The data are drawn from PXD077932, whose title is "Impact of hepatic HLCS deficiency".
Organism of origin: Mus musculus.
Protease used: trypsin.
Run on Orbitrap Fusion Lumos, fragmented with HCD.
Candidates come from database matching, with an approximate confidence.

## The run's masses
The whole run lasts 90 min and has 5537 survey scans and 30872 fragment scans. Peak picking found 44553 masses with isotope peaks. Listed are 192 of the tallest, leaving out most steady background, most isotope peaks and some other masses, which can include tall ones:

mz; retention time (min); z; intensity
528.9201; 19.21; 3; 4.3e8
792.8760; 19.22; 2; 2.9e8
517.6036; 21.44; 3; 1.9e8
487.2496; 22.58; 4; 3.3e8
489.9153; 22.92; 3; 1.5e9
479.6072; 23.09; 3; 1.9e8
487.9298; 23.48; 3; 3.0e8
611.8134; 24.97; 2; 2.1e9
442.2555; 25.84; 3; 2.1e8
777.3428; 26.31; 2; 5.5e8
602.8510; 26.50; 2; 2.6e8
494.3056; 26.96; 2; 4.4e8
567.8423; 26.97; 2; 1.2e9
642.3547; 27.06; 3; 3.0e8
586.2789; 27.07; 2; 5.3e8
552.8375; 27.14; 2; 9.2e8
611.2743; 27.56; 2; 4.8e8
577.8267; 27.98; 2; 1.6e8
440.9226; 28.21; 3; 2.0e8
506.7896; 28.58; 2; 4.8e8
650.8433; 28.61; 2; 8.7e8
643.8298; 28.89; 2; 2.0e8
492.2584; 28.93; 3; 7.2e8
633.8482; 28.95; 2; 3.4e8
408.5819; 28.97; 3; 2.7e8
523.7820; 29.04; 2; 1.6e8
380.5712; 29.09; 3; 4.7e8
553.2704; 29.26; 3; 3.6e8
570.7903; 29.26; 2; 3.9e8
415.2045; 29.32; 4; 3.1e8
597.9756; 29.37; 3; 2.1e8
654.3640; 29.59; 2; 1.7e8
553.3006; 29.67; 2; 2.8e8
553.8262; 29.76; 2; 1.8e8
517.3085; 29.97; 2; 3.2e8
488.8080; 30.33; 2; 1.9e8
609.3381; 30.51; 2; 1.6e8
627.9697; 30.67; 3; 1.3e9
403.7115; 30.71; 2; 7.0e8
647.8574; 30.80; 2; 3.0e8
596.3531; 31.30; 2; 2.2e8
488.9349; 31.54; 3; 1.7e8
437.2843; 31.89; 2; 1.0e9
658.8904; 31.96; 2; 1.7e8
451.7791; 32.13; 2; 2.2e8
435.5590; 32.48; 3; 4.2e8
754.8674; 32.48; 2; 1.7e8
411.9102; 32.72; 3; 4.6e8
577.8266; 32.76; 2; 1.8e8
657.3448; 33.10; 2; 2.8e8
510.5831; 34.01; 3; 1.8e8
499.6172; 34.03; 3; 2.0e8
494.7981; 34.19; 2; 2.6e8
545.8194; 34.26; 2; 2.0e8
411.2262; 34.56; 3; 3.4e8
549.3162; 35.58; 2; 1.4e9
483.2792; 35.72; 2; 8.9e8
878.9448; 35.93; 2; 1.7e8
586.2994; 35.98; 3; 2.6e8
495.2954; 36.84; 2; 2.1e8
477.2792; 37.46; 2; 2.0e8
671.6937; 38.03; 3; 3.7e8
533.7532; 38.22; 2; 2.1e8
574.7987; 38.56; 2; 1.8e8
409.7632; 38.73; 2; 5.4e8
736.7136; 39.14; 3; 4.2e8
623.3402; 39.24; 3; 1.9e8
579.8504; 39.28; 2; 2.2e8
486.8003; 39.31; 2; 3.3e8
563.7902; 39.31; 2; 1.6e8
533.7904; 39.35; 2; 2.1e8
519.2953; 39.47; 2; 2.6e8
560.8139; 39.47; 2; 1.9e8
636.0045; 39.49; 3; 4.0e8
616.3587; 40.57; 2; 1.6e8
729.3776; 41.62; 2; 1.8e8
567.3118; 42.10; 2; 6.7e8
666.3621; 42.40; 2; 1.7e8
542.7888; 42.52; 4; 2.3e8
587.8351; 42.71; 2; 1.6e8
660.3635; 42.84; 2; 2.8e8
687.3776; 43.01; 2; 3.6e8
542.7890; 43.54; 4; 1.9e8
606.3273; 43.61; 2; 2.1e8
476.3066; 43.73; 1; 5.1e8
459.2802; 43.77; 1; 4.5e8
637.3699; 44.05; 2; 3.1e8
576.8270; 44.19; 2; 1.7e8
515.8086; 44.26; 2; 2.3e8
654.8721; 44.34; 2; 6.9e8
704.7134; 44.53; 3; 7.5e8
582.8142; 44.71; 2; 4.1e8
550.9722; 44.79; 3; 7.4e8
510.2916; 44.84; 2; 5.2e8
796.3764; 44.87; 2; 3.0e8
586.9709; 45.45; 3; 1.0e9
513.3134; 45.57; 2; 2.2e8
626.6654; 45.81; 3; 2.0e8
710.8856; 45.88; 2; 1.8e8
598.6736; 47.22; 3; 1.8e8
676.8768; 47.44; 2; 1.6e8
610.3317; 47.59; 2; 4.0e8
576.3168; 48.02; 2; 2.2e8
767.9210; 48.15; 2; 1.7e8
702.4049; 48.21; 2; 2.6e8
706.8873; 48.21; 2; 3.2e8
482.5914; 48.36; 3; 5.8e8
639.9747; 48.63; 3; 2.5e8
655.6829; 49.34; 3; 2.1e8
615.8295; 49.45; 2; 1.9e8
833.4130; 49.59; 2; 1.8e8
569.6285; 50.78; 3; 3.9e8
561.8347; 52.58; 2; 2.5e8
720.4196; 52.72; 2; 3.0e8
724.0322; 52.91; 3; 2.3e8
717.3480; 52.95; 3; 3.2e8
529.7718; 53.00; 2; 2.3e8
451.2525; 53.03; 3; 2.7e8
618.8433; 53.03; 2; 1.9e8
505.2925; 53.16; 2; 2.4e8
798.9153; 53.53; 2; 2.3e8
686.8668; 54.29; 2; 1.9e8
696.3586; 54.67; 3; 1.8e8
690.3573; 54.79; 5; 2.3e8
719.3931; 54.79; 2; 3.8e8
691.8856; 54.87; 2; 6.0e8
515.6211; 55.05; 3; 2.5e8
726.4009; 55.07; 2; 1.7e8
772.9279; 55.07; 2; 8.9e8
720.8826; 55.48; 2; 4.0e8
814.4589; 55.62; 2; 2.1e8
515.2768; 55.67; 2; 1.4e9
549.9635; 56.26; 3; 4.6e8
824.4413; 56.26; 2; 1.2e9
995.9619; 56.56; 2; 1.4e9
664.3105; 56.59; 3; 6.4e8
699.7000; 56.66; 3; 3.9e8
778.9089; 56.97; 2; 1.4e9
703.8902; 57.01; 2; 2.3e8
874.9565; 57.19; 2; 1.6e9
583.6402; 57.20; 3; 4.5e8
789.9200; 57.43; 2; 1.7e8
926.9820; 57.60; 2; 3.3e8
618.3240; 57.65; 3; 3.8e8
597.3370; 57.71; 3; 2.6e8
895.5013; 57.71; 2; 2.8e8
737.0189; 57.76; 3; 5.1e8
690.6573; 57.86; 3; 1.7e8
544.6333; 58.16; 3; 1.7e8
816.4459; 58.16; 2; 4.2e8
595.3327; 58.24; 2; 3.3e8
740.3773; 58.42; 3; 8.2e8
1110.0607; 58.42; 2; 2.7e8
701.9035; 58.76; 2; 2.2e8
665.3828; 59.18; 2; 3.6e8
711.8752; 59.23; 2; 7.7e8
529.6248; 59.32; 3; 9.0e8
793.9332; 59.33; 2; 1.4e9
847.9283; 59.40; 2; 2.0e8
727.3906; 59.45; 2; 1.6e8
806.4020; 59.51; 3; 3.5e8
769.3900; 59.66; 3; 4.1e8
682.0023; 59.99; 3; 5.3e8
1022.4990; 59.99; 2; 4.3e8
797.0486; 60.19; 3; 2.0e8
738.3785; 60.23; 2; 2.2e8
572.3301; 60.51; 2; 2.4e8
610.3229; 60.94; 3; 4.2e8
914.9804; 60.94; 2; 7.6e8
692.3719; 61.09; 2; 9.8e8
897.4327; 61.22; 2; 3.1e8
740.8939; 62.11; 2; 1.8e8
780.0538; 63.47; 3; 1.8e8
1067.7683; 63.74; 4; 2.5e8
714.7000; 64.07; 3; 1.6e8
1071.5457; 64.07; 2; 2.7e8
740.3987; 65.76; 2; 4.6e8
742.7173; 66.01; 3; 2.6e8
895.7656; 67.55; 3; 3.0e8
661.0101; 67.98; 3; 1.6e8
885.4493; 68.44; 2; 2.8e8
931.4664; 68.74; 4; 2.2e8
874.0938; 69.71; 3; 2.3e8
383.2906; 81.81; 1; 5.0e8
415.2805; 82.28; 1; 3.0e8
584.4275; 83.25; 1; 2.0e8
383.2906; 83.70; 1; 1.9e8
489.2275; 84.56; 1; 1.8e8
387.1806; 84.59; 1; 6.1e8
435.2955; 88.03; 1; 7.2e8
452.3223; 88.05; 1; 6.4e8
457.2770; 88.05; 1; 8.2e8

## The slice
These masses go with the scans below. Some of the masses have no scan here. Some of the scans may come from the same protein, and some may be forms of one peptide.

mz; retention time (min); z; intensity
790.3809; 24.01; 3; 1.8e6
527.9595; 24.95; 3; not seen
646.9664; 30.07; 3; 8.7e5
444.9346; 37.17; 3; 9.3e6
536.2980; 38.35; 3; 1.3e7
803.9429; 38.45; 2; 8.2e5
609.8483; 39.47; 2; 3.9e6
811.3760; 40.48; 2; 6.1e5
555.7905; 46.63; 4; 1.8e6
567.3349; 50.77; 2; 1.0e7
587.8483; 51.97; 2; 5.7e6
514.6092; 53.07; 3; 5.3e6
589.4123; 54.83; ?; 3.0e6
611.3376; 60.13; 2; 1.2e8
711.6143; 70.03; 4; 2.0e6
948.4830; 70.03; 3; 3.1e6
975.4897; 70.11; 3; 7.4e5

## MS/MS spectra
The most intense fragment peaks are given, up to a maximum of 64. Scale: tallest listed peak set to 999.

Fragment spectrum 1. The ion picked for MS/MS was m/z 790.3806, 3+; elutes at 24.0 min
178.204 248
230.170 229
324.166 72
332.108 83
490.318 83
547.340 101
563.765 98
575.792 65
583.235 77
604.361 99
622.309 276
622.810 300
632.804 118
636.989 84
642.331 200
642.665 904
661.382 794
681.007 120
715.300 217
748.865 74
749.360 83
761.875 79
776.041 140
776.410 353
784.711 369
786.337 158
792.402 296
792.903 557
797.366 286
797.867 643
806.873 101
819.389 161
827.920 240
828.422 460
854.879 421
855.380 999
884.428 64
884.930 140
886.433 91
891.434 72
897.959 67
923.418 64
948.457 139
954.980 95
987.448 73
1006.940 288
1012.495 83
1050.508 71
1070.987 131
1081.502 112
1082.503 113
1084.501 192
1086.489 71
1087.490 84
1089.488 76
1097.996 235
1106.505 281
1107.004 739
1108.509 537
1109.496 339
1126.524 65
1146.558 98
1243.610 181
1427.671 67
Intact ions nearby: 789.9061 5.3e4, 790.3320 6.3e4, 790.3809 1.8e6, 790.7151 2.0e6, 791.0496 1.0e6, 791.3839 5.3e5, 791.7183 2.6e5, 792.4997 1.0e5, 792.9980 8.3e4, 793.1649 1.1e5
Rank 1: [+42.0106]-ASEDNRAPSRPPTGDDGGGGGK[+229.1629], 0.99
Labelled peaks: 230.170 intact tag, 332.108 internal-SED, 490.318 y3, 547.340 y4, 563.765 b10 2+, 583.235 internal-PPTGDD, 604.361 y5, 622.309 y12 2+, 622.810 y12 2+ isotope, 661.382 y6, 715.300 b6, 776.410 y7, 784.711 p-NH3 3+, 786.337 b7, 792.402 y15 2+, 792.903 y15 2+ isotope, 797.366 b15 2+, 827.920 y16 2+, 828.422 y16 2+ isotope, 854.879 b16 2+, 891.434 y8, 948.457 y9, 1108.509 b10-H2O, 1109.496 b10-NH3, 1126.524 b10, 1146.558 y11, 1243.610 y12

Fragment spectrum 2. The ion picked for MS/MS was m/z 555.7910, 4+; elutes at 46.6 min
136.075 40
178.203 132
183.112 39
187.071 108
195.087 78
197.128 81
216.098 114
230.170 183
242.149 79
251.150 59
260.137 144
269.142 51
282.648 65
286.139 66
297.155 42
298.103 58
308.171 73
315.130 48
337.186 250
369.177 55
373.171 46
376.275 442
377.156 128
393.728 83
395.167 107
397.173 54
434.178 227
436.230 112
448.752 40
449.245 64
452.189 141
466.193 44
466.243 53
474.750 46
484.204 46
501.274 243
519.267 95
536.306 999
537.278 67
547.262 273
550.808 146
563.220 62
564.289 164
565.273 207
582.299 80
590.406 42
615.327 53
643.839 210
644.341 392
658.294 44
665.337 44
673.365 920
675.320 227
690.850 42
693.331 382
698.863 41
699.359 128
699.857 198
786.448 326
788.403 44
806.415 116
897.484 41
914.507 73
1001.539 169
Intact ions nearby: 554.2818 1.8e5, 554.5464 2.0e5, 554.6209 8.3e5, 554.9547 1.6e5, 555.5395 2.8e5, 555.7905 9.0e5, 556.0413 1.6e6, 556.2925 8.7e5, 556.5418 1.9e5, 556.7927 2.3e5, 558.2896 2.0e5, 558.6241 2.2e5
Rank 1: EQHGLQLQGEVSQLHC[+57.0215]K[+229.1629], 0.99
Labelled peaks: 187.071 internal-GE, 195.087 internal-HG, 216.098 internal-SQ, 230.170 intact tag, 242.149 internal-LQ, 251.150 internal-LH, 286.139 internal-GEV, 308.171 internal-HGL, 315.130 internal-QGE, 337.186 y3 2+, 373.171 internal-GEVS, 376.275 y1, 377.156 b3-H2O, 393.728 y4 2+, 395.167 b3, 434.178 b4-H2O, 436.230 internal-QHGL, 449.245 y5-NH3 2+, 452.189 b4, 466.243 internal-SQLH, 501.274 y6 2+, 536.306 y2, 537.278 a5, 547.262 b5-H2O, 550.808 y7 2+, 565.273 b5, 615.327 y8 2+, 643.839 y9 2+, 665.337 a6, 673.365 y3, 675.320 b6-H2O, 693.331 b6, 698.863 y10-H2O 2+, 699.359 y10-NH3 2+, 699.857 y10-NH3 2+ isotope, 786.448 y4, 788.403 b7-H2O, 806.415 b7, 897.484 y5-NH3, 914.507 y5, 1001.539 y6

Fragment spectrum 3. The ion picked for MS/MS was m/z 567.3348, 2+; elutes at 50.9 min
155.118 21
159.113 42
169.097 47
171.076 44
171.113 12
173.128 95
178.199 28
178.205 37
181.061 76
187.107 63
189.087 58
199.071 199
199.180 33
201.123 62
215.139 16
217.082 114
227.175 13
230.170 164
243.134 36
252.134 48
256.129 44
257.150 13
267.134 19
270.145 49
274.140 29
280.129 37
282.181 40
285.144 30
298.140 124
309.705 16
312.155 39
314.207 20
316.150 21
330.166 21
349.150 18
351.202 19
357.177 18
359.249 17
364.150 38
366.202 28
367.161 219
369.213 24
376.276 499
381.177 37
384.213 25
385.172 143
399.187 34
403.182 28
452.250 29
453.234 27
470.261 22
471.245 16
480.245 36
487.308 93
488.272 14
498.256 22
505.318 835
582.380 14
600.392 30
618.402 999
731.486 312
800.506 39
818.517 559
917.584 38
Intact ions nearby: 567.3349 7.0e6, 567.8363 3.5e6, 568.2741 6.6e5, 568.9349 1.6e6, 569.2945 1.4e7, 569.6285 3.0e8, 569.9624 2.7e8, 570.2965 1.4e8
Rank 1: ESVSLLEK[+229.1629], 0.99
Labelled peaks: 159.113 internal-SV-CO, 169.097 internal-SV-H2O, 173.128 internal-SL-CO, 187.107 internal-SV, 189.087 a2, 199.071 b2-H2O, 199.180 internal-LL-CO, 201.123 internal-SL, 215.139 internal-LE-CO, 217.082 b2, 227.175 internal-LL, 230.170 intact tag, 243.134 internal-LE, 256.129 internal-SVS-H2O, 274.140 internal-SVS, 298.140 b3-H2O, 314.207 internal-SLL, 316.150 b3, 359.249 y1-NH3, 376.276 y1, 385.172 b4-H2O, 403.182 b4, 487.308 y2-H2O, 498.256 b5-H2O, 505.318 y2, 600.392 y3-H2O, 618.402 y3, 731.486 y4, 800.506 y5-H2O, 818.517 y5, 917.584 y6

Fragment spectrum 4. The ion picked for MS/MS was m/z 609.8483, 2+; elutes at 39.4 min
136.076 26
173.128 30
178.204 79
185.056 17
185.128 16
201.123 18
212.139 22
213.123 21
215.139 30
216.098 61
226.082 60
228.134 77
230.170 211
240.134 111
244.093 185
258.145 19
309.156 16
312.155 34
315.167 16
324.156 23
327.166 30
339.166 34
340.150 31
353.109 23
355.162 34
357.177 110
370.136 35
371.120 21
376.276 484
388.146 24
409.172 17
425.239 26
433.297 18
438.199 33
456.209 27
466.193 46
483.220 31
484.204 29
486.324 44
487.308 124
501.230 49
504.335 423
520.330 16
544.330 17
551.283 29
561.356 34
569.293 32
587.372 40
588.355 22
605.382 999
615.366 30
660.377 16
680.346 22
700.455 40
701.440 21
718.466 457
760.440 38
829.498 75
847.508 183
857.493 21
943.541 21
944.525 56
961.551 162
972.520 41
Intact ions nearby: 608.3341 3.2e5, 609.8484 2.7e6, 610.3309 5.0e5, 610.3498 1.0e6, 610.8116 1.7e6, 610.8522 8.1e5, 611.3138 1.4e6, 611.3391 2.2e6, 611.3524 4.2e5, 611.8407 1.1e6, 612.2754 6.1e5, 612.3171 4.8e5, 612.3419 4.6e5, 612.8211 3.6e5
Rank 1: GSINELTQK[+229.1629], 0.99
Labelled peaks: 173.128 internal-SI-CO, 201.123 internal-SI, 215.139 internal-LT, 216.098 internal-NE-CO, 226.082 internal-NE-H2O, 228.134 internal-IN, 230.170 intact tag, 240.134 b3-H2O, 244.093 internal-NE, 258.145 b3, 315.167 internal-SIN, 339.166 internal-INE-H2O, 355.162 b4-NH3, 357.177 internal-INE, 376.276 y1, 483.220 b5-H2O, 484.204 b5-NH3, 486.324 y2-H2O, 487.308 y2-NH3, 501.230 b5, 504.335 y2, 587.372 y3-H2O, 588.355 y3-NH3, 605.382 y3, 700.455 y4-H2O, 701.440 y4-NH3, 718.466 y4, 829.498 y5-H2O, 847.508 y5, 943.541 y6-H2O, 944.525 y6-NH3, 961.551 y6

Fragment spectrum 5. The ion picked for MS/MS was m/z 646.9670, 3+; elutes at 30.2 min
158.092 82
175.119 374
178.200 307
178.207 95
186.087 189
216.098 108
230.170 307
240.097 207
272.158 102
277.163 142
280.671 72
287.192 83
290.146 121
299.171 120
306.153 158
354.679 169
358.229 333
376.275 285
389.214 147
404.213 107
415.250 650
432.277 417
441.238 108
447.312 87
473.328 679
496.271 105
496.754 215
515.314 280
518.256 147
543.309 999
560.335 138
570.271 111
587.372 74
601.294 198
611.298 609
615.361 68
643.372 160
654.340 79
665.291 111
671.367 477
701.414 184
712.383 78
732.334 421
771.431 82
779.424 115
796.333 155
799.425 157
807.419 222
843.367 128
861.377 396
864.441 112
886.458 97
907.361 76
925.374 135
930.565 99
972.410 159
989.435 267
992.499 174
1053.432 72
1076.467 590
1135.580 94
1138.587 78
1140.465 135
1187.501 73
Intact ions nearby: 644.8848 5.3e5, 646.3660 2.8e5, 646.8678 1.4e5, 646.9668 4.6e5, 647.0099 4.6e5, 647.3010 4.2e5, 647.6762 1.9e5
Rank 1: [+229.1629]-GAGQQQSQEMM[+15.9949]EVDR, 0.95
Labelled peaks: 158.092 y1-NH3, 175.119 y1, 230.170 intact tag, 287.192 b1, 290.146 y2, 358.229 b2, 389.214 y3, 415.250 b3, 515.314 a4, 518.256 y4, 543.309 b4, 601.294 y5-CH4SO, 643.372 a5, 654.340 b5-NH3, 665.291 y5, 671.367 b5, 732.334 y6-CH4SO, 771.431 a6, 796.333 y6, 799.425 b6, 861.377 y7-CH4SO, 886.458 b7, 907.361 y7-H2O, 925.374 y7, 989.435 y8-CH4SO, 1053.432 y8, 1076.467 y9-CH4SO, 1140.465 y9
Apparently also in the isolation window: [+229.1629]-EHDPVGQM[+15.9949]VNNPK[+229.1629] (3+), giving 376.275 y1, 473.328 y2, 496.271 b2, 587.372 y3, 611.298 b3, 701.414 y4, 807.419 b5, 864.441 b6, 992.499 b7

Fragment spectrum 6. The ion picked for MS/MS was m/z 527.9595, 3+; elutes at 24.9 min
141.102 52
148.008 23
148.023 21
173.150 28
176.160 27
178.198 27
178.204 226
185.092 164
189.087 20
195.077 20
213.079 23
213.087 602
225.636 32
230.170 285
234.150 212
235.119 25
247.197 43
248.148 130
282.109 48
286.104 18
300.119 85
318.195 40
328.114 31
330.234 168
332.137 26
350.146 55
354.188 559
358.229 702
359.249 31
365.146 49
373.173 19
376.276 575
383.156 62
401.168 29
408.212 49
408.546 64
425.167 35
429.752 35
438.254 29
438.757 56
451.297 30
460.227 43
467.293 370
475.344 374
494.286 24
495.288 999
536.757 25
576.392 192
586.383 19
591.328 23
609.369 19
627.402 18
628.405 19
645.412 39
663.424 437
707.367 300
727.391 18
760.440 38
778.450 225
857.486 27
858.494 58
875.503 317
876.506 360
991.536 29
Rank 1: [+229.1629]-QHPDPDSTVK[+229.1629], 0.99
Labelled peaks: 185.092 internal-PD-CO, 189.087 internal-ST, 213.087 internal-PD, 230.170 intact tag, 235.119 internal-HP, 248.148 b2 2+, 282.109 internal-PDS-H2O, 300.119 internal-PDS, 328.114 internal-DPD, 330.234 a1, 350.146 internal-HPD, 354.188 b4 2+, 358.229 b1, 359.249 y1-NH3, 376.276 y1, 401.168 internal-PDST, 425.167 internal-PDPD, 438.254 y6 2+, 460.227 b6 2+, 467.293 a2, 475.344 y2, 495.288 b2, 576.392 y3, 645.412 y4-H2O, 663.424 y4, 707.367 b4, 760.440 y5-H2O, 778.450 y5, 857.486 y6-H2O, 875.503 y6

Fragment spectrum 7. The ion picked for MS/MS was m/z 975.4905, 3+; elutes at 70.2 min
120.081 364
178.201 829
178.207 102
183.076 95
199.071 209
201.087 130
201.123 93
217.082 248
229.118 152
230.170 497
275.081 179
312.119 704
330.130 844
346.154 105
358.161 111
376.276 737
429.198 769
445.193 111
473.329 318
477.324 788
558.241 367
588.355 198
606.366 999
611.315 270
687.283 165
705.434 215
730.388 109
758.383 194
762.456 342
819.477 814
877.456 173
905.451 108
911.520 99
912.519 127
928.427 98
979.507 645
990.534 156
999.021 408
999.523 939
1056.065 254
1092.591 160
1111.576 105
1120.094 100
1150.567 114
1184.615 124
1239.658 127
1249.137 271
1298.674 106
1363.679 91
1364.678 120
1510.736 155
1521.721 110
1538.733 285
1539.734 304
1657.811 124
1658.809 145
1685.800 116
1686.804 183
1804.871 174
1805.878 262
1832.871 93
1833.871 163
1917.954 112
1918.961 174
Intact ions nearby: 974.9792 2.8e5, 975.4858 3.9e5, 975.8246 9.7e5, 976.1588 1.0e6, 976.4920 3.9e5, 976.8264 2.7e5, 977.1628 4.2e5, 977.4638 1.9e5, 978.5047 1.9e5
Rank 1: [+42.0106]-ASEVEEQIPVREEFFLC[+57.0215]GGVETK[+229.1629], 0.99
Labelled peaks: 120.081 immonium F, 183.076 b2-H2O, 199.071 internal-SE-H2O, 201.087 b2, 201.123 internal-EV-CO, 217.082 internal-SE, 229.118 internal-EV, 230.170 intact tag, 275.081 internal-C[+57.0215]GG, 312.119 b3-H2O, 330.130 b3, 358.161 internal-EVE, 376.276 y1, 429.198 b4, 445.193 internal-SEVE, 477.324 y2, 558.241 b5, 588.355 y3-H2O, 606.366 y3, 611.315 internal-PVREE, 687.283 b6, 705.434 y4, 758.383 y11 2+, 762.456 y5, 819.477 y6, 928.427 b8, 979.507 y7, 999.021 y15 2+, 999.523 y15 2+ isotope, 1092.591 y8, 1239.658 y9, 1510.736 a13, 1538.733 b13, 1539.734 b13 isotope, 1657.811 a14, 1658.809 a14 isotope, 1685.800 b14, 1686.804 b14 isotope, 1804.871 a15, 1805.878 a15 isotope, 1832.871 b15, 1833.871 b15 isotope

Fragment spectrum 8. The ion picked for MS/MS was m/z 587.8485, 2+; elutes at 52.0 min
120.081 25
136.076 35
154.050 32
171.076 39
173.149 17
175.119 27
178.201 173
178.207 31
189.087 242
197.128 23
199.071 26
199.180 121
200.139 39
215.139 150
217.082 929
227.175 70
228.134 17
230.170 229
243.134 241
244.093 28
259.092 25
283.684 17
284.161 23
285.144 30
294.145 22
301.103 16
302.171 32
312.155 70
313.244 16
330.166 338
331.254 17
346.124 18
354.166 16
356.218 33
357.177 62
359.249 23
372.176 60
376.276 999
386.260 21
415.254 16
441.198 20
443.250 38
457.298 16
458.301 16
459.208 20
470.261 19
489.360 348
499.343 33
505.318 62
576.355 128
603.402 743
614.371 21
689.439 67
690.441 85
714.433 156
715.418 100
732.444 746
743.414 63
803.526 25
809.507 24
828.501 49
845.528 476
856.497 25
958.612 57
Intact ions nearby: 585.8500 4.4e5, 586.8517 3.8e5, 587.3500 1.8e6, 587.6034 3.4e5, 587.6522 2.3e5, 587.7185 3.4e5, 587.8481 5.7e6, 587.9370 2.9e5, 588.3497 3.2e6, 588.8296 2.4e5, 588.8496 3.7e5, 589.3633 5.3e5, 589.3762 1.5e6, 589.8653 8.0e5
Rank 1: SEILENIK[+229.1629], 0.99
Labelled peaks: 189.087 a2, 199.071 b2-H2O, 199.180 internal-IL-CO, 200.139 internal-NI-CO, 215.139 internal-EI-CO, 217.082 b2, 227.175 internal-IL, 228.134 internal-NI, 230.170 intact tag, 243.134 internal-EI, 244.093 internal-EN, 302.171 a3, 312.155 b3-H2O, 330.166 b3, 356.218 internal-EIL, 357.177 internal-LEN, 359.249 y1-NH3, 376.276 y1, 415.254 a4, 443.250 b4, 470.261 internal-ILEN, 489.360 y2, 603.402 y3, 714.433 y4-H2O, 715.418 y4-NH3, 732.444 y4, 828.501 y5-NH3, 845.528 y5, 958.612 y6

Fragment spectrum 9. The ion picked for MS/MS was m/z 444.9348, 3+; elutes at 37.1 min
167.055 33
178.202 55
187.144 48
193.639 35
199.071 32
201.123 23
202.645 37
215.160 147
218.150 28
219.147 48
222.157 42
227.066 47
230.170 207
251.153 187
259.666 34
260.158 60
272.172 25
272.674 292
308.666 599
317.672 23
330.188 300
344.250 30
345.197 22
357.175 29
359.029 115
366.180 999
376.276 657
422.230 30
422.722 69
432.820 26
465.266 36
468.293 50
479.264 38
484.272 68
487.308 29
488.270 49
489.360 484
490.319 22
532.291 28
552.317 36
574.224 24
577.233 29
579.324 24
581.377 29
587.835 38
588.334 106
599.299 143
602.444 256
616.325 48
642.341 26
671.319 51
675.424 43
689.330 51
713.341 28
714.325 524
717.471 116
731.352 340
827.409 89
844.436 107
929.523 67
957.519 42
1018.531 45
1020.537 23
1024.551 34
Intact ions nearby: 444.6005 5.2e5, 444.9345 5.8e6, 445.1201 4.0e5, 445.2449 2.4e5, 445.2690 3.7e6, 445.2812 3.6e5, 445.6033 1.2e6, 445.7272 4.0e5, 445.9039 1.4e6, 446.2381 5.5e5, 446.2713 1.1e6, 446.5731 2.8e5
Rank 1: [+229.1629]-RDDDIIK[+229.1629], 0.99
Labelled peaks: 193.639 b1 2+, 230.170 intact tag, 251.153 b2 2+, 308.666 b3 2+, 357.175 b4-H2O 2+, 366.180 b4 2+, 376.276 y1, 422.722 b5 2+, 479.264 b6 2+, 484.272 b2-NH3, 489.360 y2, 588.334 a3, 599.299 b3-NH3, 602.444 y3, 616.325 b3, 713.341 b4-H2O, 714.325 b4-NH3, 717.471 y4, 731.352 b4, 827.409 b5-NH3, 844.436 b5, 929.523 a6, 957.519 b6

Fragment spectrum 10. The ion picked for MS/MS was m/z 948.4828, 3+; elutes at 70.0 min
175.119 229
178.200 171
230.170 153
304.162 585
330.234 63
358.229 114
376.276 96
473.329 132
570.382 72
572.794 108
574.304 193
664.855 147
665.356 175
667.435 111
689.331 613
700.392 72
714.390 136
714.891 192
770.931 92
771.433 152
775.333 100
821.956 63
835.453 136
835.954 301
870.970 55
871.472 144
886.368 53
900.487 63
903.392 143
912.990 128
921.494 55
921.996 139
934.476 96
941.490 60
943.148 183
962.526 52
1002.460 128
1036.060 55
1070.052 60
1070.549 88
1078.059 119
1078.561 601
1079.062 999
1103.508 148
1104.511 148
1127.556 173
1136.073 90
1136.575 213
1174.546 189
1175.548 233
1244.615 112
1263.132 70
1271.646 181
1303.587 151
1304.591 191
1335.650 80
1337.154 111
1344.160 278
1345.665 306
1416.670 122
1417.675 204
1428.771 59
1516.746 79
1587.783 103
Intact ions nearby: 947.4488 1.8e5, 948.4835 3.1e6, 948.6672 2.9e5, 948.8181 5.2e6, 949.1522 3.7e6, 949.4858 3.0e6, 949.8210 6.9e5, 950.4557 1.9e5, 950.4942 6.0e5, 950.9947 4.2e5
Rank 1: [+229.1629]-QTDDLRGEIAVLEATVQNNQDER, 0.99
Labelled peaks: 175.119 y1, 230.170 intact tag, 304.162 y2, 330.234 a1, 358.229 b1, 572.794 b8 2+, 574.304 b3, 664.855 b10 2+, 665.356 b10 2+ isotope, 689.331 b4, 714.390 b11 2+, 714.891 b11 2+ isotope, 770.931 b12 2+, 771.433 b12 2+ isotope, 775.333 y6, 835.453 b13 2+, 870.970 b14 2+, 886.368 y7-NH3, 903.392 y7, 912.990 b15-NH3 2+, 921.494 b15 2+, 941.490 b6-NH3, 1002.460 y8, 1078.059 y19 2+, 1103.508 y9, 1104.511 y9 isotope, 1127.556 b8-NH3, 1174.546 y10, 1175.548 y10 isotope, 1303.587 y11, 1304.591 y11 isotope, 1416.670 y12, 1417.675 y12 isotope

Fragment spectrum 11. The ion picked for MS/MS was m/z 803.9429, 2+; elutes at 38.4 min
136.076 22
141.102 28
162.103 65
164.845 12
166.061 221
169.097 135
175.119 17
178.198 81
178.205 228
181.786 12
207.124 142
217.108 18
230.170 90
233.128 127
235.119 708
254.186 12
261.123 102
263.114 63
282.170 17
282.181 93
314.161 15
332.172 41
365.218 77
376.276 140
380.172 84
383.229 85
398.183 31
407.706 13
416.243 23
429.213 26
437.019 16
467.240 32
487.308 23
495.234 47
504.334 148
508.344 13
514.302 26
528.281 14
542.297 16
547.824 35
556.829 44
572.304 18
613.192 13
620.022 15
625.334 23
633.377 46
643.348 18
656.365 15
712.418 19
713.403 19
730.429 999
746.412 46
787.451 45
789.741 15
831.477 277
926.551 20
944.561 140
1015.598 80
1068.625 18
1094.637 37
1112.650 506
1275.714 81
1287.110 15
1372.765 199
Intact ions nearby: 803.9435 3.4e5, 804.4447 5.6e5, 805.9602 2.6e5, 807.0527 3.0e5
Rank 1: PHPYPALTPEQK[+229.1629], 0.99
Labelled peaks: 136.076 immonium Y, 141.102 internal-PA-CO, 169.097 internal-PA, 207.124 a2, 217.108 b2-H2O, 230.170 intact tag, 233.128 internal-PY-CO, 235.119 b2, 261.123 internal-PY, 282.181 internal-PAL, 314.161 b3-H2O, 332.172 b3, 376.276 y1, 383.229 internal-PALT, 398.183 internal-HPY, 429.213 internal-PYPA, 467.240 a4, 487.308 y2-NH3, 495.234 b4, 504.334 y2, 542.297 internal-PYPAL, 547.824 y8-H2O 2+, 556.829 y8 2+, 633.377 y3, 643.348 internal-PYPALT, 712.418 y4-H2O, 713.403 y4-NH3, 730.429 y4, 746.412 y11-H2O 2+, 831.477 y5, 926.551 y6-H2O, 944.561 y6, 1015.598 y7, 1094.637 y8-H2O, 1112.650 y8, 1275.714 y9, 1372.765 y10

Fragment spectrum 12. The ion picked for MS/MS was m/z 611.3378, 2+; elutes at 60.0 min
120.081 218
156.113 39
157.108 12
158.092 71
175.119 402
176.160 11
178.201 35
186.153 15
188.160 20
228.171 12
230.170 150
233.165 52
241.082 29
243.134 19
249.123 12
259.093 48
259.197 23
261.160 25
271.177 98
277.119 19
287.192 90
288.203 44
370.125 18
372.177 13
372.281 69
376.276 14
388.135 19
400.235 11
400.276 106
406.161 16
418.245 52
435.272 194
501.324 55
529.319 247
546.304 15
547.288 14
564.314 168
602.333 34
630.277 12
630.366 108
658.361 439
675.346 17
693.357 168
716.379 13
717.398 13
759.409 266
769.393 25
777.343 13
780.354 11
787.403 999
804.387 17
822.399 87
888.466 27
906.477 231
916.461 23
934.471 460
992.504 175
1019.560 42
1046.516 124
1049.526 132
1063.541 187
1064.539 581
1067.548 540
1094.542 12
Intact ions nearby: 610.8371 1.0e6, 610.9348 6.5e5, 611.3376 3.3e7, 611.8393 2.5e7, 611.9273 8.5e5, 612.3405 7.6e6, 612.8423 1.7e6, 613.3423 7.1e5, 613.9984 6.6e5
Rank 1: [+229.1629]-GLEEEFLR, 0.99
Labelled peaks: 120.081 immonium F, 157.108 y1-H2O, 158.092 y1-NH3, 175.119 y1, 230.170 intact tag, 233.165 internal-FL-CO, 241.082 internal-EE-H2O, 243.134 internal-LE, 249.123 internal-EF-CO, 259.093 internal-EE, 259.197 a1, 261.160 internal-FL, 271.177 y2-NH3, 277.119 internal-EF, 287.192 b1, 288.203 y2, 370.125 internal-EEE-H2O, 372.177 internal-LEE, 372.281 a2, 388.135 internal-EEE, 400.276 b2, 406.161 internal-EEF, 418.245 y3-NH3, 435.272 y3, 501.324 a3, 529.319 b3, 546.304 y4-H2O, 547.288 y4-NH3, 564.314 y4, 602.333 p-H2O 2+, 630.366 a4, 658.361 b4, 675.346 y5-H2O, 693.357 y5, 759.409 a5, 769.393 b5-H2O, 787.403 b5, 804.387 y6-H2O, 822.399 y6, 906.477 a6, 916.461 b6-H2O, 934.471 b6

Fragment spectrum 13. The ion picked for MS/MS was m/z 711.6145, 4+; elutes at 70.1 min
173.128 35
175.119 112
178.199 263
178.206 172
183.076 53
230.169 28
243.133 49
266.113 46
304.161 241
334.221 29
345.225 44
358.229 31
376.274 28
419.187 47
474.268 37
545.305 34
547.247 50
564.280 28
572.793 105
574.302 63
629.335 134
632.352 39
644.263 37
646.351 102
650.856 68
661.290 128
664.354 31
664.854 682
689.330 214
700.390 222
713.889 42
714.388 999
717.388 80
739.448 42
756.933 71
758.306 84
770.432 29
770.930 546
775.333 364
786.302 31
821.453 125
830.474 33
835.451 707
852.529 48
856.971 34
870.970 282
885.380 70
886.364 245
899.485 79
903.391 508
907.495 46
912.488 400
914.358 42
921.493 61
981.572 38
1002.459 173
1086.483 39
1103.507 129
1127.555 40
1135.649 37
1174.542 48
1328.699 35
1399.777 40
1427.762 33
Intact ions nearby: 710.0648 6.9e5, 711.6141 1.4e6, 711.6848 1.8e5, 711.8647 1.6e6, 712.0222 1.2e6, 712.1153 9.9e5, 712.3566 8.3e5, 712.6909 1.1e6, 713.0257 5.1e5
Same neutral mass as scan 10, in a different charge state and at about the same time. Shared peaks include scan 10's b15 2+, y1, y2, y6, y7, y8, y9 and y10.
Rank 1: [+229.1629]-QTDDLRGEIAVLEATVQNNQDER, 0.99
Labelled peaks: 175.119 y1, 230.169 intact tag, 243.133 internal-EI, 304.161 y2, 358.229 b1, 419.187 y3, 547.247 y4, 564.280 b8-NH3 2+, 572.793 b8 2+, 574.302 b3, 629.335 b9 2+, 644.263 y5-NH3, 661.290 y5, 664.854 b10 2+, 689.330 b4, 714.388 b11 2+, 758.306 y6-NH3, 770.930 b12 2+, 775.333 y6, 835.451 b13 2+, 870.970 b14 2+, 885.380 y7-H2O, 886.364 y7-NH3, 903.391 y7, 912.488 b15-H2O 2+, 921.493 b15 2+, 1002.459 y8, 1086.483 y9-NH3, 1103.507 y9, 1127.555 b8-NH3, 1174.542 y10, 1328.699 b10, 1399.777 a11, 1427.762 b11

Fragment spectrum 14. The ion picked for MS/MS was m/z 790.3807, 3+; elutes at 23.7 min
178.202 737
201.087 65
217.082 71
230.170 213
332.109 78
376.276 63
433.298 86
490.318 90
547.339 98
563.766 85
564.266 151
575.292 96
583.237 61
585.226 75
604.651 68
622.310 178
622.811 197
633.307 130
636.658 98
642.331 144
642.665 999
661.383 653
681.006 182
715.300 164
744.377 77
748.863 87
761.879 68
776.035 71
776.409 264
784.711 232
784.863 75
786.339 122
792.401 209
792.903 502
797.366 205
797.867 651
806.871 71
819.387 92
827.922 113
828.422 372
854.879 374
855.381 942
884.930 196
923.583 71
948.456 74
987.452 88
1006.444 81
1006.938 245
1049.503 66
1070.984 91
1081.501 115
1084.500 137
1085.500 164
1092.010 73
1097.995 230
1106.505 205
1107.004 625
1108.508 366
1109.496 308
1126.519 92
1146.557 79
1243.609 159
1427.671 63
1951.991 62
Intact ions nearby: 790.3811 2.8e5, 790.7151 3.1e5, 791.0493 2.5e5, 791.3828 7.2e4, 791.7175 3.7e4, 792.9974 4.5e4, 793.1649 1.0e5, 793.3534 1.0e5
The same precursor as scan 1 and at about the same time. Recurring here: scan 1's y6, y7, y9, y11, y12, y12 2+, y15 2+ and y16 2+.
Rank 1: [+42.0106]-ASEDNRAPSRPPTGDDGGGGGK[+229.1629], 0.99
Labelled peaks: 201.087 b2, 230.170 intact tag, 332.109 internal-SED, 376.276 y1, 433.298 y2, 490.318 y3, 547.339 y4, 563.766 b10 2+, 583.237 internal-PPTGDD, 622.310 y12 2+, 622.811 y12 2+ isotope, 661.383 y6, 715.300 b6, 776.409 y7, 784.711 p-NH3 3+, 786.339 b7, 792.401 y15 2+, 797.366 b15 2+, 827.922 y16 2+, 854.879 b16 2+, 948.456 y9, 1049.503 y10, 1108.508 b10-H2O, 1109.496 b10-NH3, 1126.519 b10, 1146.557 y11, 1243.609 y12

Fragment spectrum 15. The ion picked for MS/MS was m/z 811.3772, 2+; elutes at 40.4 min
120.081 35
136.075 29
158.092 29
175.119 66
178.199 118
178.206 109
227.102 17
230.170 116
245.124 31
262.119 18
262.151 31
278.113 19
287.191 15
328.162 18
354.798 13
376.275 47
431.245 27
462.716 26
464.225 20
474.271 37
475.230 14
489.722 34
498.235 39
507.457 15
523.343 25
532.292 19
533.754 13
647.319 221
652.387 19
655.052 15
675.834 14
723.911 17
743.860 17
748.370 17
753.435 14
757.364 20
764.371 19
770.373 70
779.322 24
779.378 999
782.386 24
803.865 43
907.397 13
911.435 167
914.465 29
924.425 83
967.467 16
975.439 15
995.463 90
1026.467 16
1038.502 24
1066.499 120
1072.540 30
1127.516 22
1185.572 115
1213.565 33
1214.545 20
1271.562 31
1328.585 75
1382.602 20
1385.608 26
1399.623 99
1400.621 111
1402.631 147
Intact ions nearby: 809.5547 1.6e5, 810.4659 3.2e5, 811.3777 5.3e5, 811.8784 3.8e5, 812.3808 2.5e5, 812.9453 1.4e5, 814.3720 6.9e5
Rank 1: [+229.1629]-GGSTDYNAAFM[+15.9949]SR, 0.99
Labelled peaks: 120.081 immonium F, 136.075 immonium Y, 158.092 y1-NH3, 175.119 y1, 230.170 intact tag, 245.124 y2-NH3, 262.151 y2, 287.191 b1, 431.245 b3, 532.292 b4, 647.319 b5, 748.370 y7-CH4SO, 779.378 p-CH4SO 2+, 907.397 b7-NH3, 911.435 y8-CH4SO, 924.425 b7, 967.467 a8, 975.439 y8, 995.463 b8, 1026.467 y9-CH4SO, 1038.502 a9, 1066.499 b9, 1127.516 y10-CH4SO, 1185.572 a10, 1213.565 b10, 1214.545 y11-CH4SO, 1271.562 y12-CH4SO

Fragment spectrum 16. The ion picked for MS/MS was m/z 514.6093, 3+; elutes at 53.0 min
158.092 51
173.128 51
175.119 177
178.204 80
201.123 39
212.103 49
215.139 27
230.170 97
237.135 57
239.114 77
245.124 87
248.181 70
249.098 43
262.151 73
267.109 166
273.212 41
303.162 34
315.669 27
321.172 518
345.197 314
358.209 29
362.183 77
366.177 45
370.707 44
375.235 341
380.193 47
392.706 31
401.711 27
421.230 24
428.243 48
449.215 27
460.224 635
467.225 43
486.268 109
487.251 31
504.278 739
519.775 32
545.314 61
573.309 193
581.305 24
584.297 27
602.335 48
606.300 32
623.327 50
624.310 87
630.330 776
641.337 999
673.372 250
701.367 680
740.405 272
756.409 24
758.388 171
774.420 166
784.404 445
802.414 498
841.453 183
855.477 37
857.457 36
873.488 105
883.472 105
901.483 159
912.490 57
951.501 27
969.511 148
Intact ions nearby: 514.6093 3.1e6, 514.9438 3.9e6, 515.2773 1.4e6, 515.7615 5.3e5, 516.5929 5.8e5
Rank 1: [+229.1629]-N[+0.9840]DIGATVHELSR, 0.99
Labelled peaks: 158.092 y1-NH3, 173.128 internal-TV-CO, 175.119 y1, 201.123 internal-TV, 230.170 intact tag, 237.135 internal-VH, 239.114 internal-HE-CO, 245.124 y2-NH3, 249.098 internal-HE-H2O, 262.151 y2, 267.109 internal-HE, 321.172 y5 2+, 345.197 b1, 358.209 y3-NH3, 362.183 internal-HEL-H2O, 366.177 internal-VHE, 370.707 y6 2+, 375.235 y3, 380.193 internal-HEL, 421.230 y7 2+, 460.224 b2, 467.225 internal-TVHE, 486.268 y4-H2O, 487.251 y4-NH3, 504.278 y4, 519.775 b8 2+, 545.314 a3, 573.309 b3, 584.297 b9 2+, 602.335 a4, 623.327 y5-H2O, 624.310 y5-NH3, 630.330 b4, 641.337 y5, 673.372 a5, 701.367 b5, 740.405 y6, 774.420 a6, 784.404 b6-H2O, 802.414 b6, 841.453 y7, 873.488 a7, 883.472 b7-H2O, 901.483 b7, 912.490 y8, 951.501 y9-H2O, 969.511 y9

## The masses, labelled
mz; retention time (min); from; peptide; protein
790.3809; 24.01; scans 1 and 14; [+42.0106]-ASEDNRAPSRPPTGDDGGGGGK[+229.1629]; Lrba
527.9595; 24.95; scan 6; [+229.1629]-QHPDPDSTVK[+229.1629]; Lrba
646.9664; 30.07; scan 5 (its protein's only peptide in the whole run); [+229.1629]-GAGQQQSQEMM[+15.9949]EVDR; Ppp1r7 (rests on one peptide)
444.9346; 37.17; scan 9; [+229.1629]-RDDDIIK[+229.1629]; Ldah
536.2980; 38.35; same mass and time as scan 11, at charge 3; PHPYPALTPEQK[+229.1629]; Aldoa
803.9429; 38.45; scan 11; PHPYPALTPEQK[+229.1629]; Aldoa
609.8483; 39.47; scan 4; GSINELTQK[+229.1629]; Eea1
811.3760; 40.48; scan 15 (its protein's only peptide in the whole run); [+229.1629]-GGSTDYNAAFM[+15.9949]SR; Ighv2-5 (rests on one peptide)
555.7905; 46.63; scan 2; EQHGLQLQGEVSQLHC[+57.0215]K[+229.1629]; Eea1
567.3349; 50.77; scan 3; ESVSLLEK[+229.1629]; Eea1
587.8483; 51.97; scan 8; SEILENIK[+229.1629]; Eea1
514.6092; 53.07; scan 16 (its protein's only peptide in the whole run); [+229.1629]-N[+0.9840]DIGATVHELSR; Pah (rests on one peptide)
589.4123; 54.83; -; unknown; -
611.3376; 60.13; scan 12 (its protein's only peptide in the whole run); [+229.1629]-GLEEEFLR; Tdo2 (rests on one peptide)
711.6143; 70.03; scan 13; [+229.1629]-QTDDLRGEIAVLEATVQNNQDER; Eea1
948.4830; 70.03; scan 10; [+229.1629]-QTDDLRGEIAVLEATVQNNQDER; Eea1
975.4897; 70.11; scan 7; [+42.0106]-ASEVEEQIPVREEFFLC[+57.0215]GGVETK[+229.1629]; Ldah

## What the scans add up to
- Scans 1, 6 and 14: 2 peptides of Lipopolysaccharide-responsive and beige-like anchor protein (Lrba, Q9ESE1). These scans cover residues 2-23 and 803-812 of its 2856 residues.
- Scans 2, 3, 4, 8, 10 and 13: 5 peptides of Early endosome antigen 1 (Eea1, Q8BL66). These scans cover residues 295-303, 406-422, 537-544, 792-799 and 1270-1292 of its 1411 residues.
- Scans 7 and 9: 2 peptides of Lipid droplet-associated hydrolase (Ldah, Q8BVA5). These scans cover residues 2-24 and 252-258 of its 326 residues.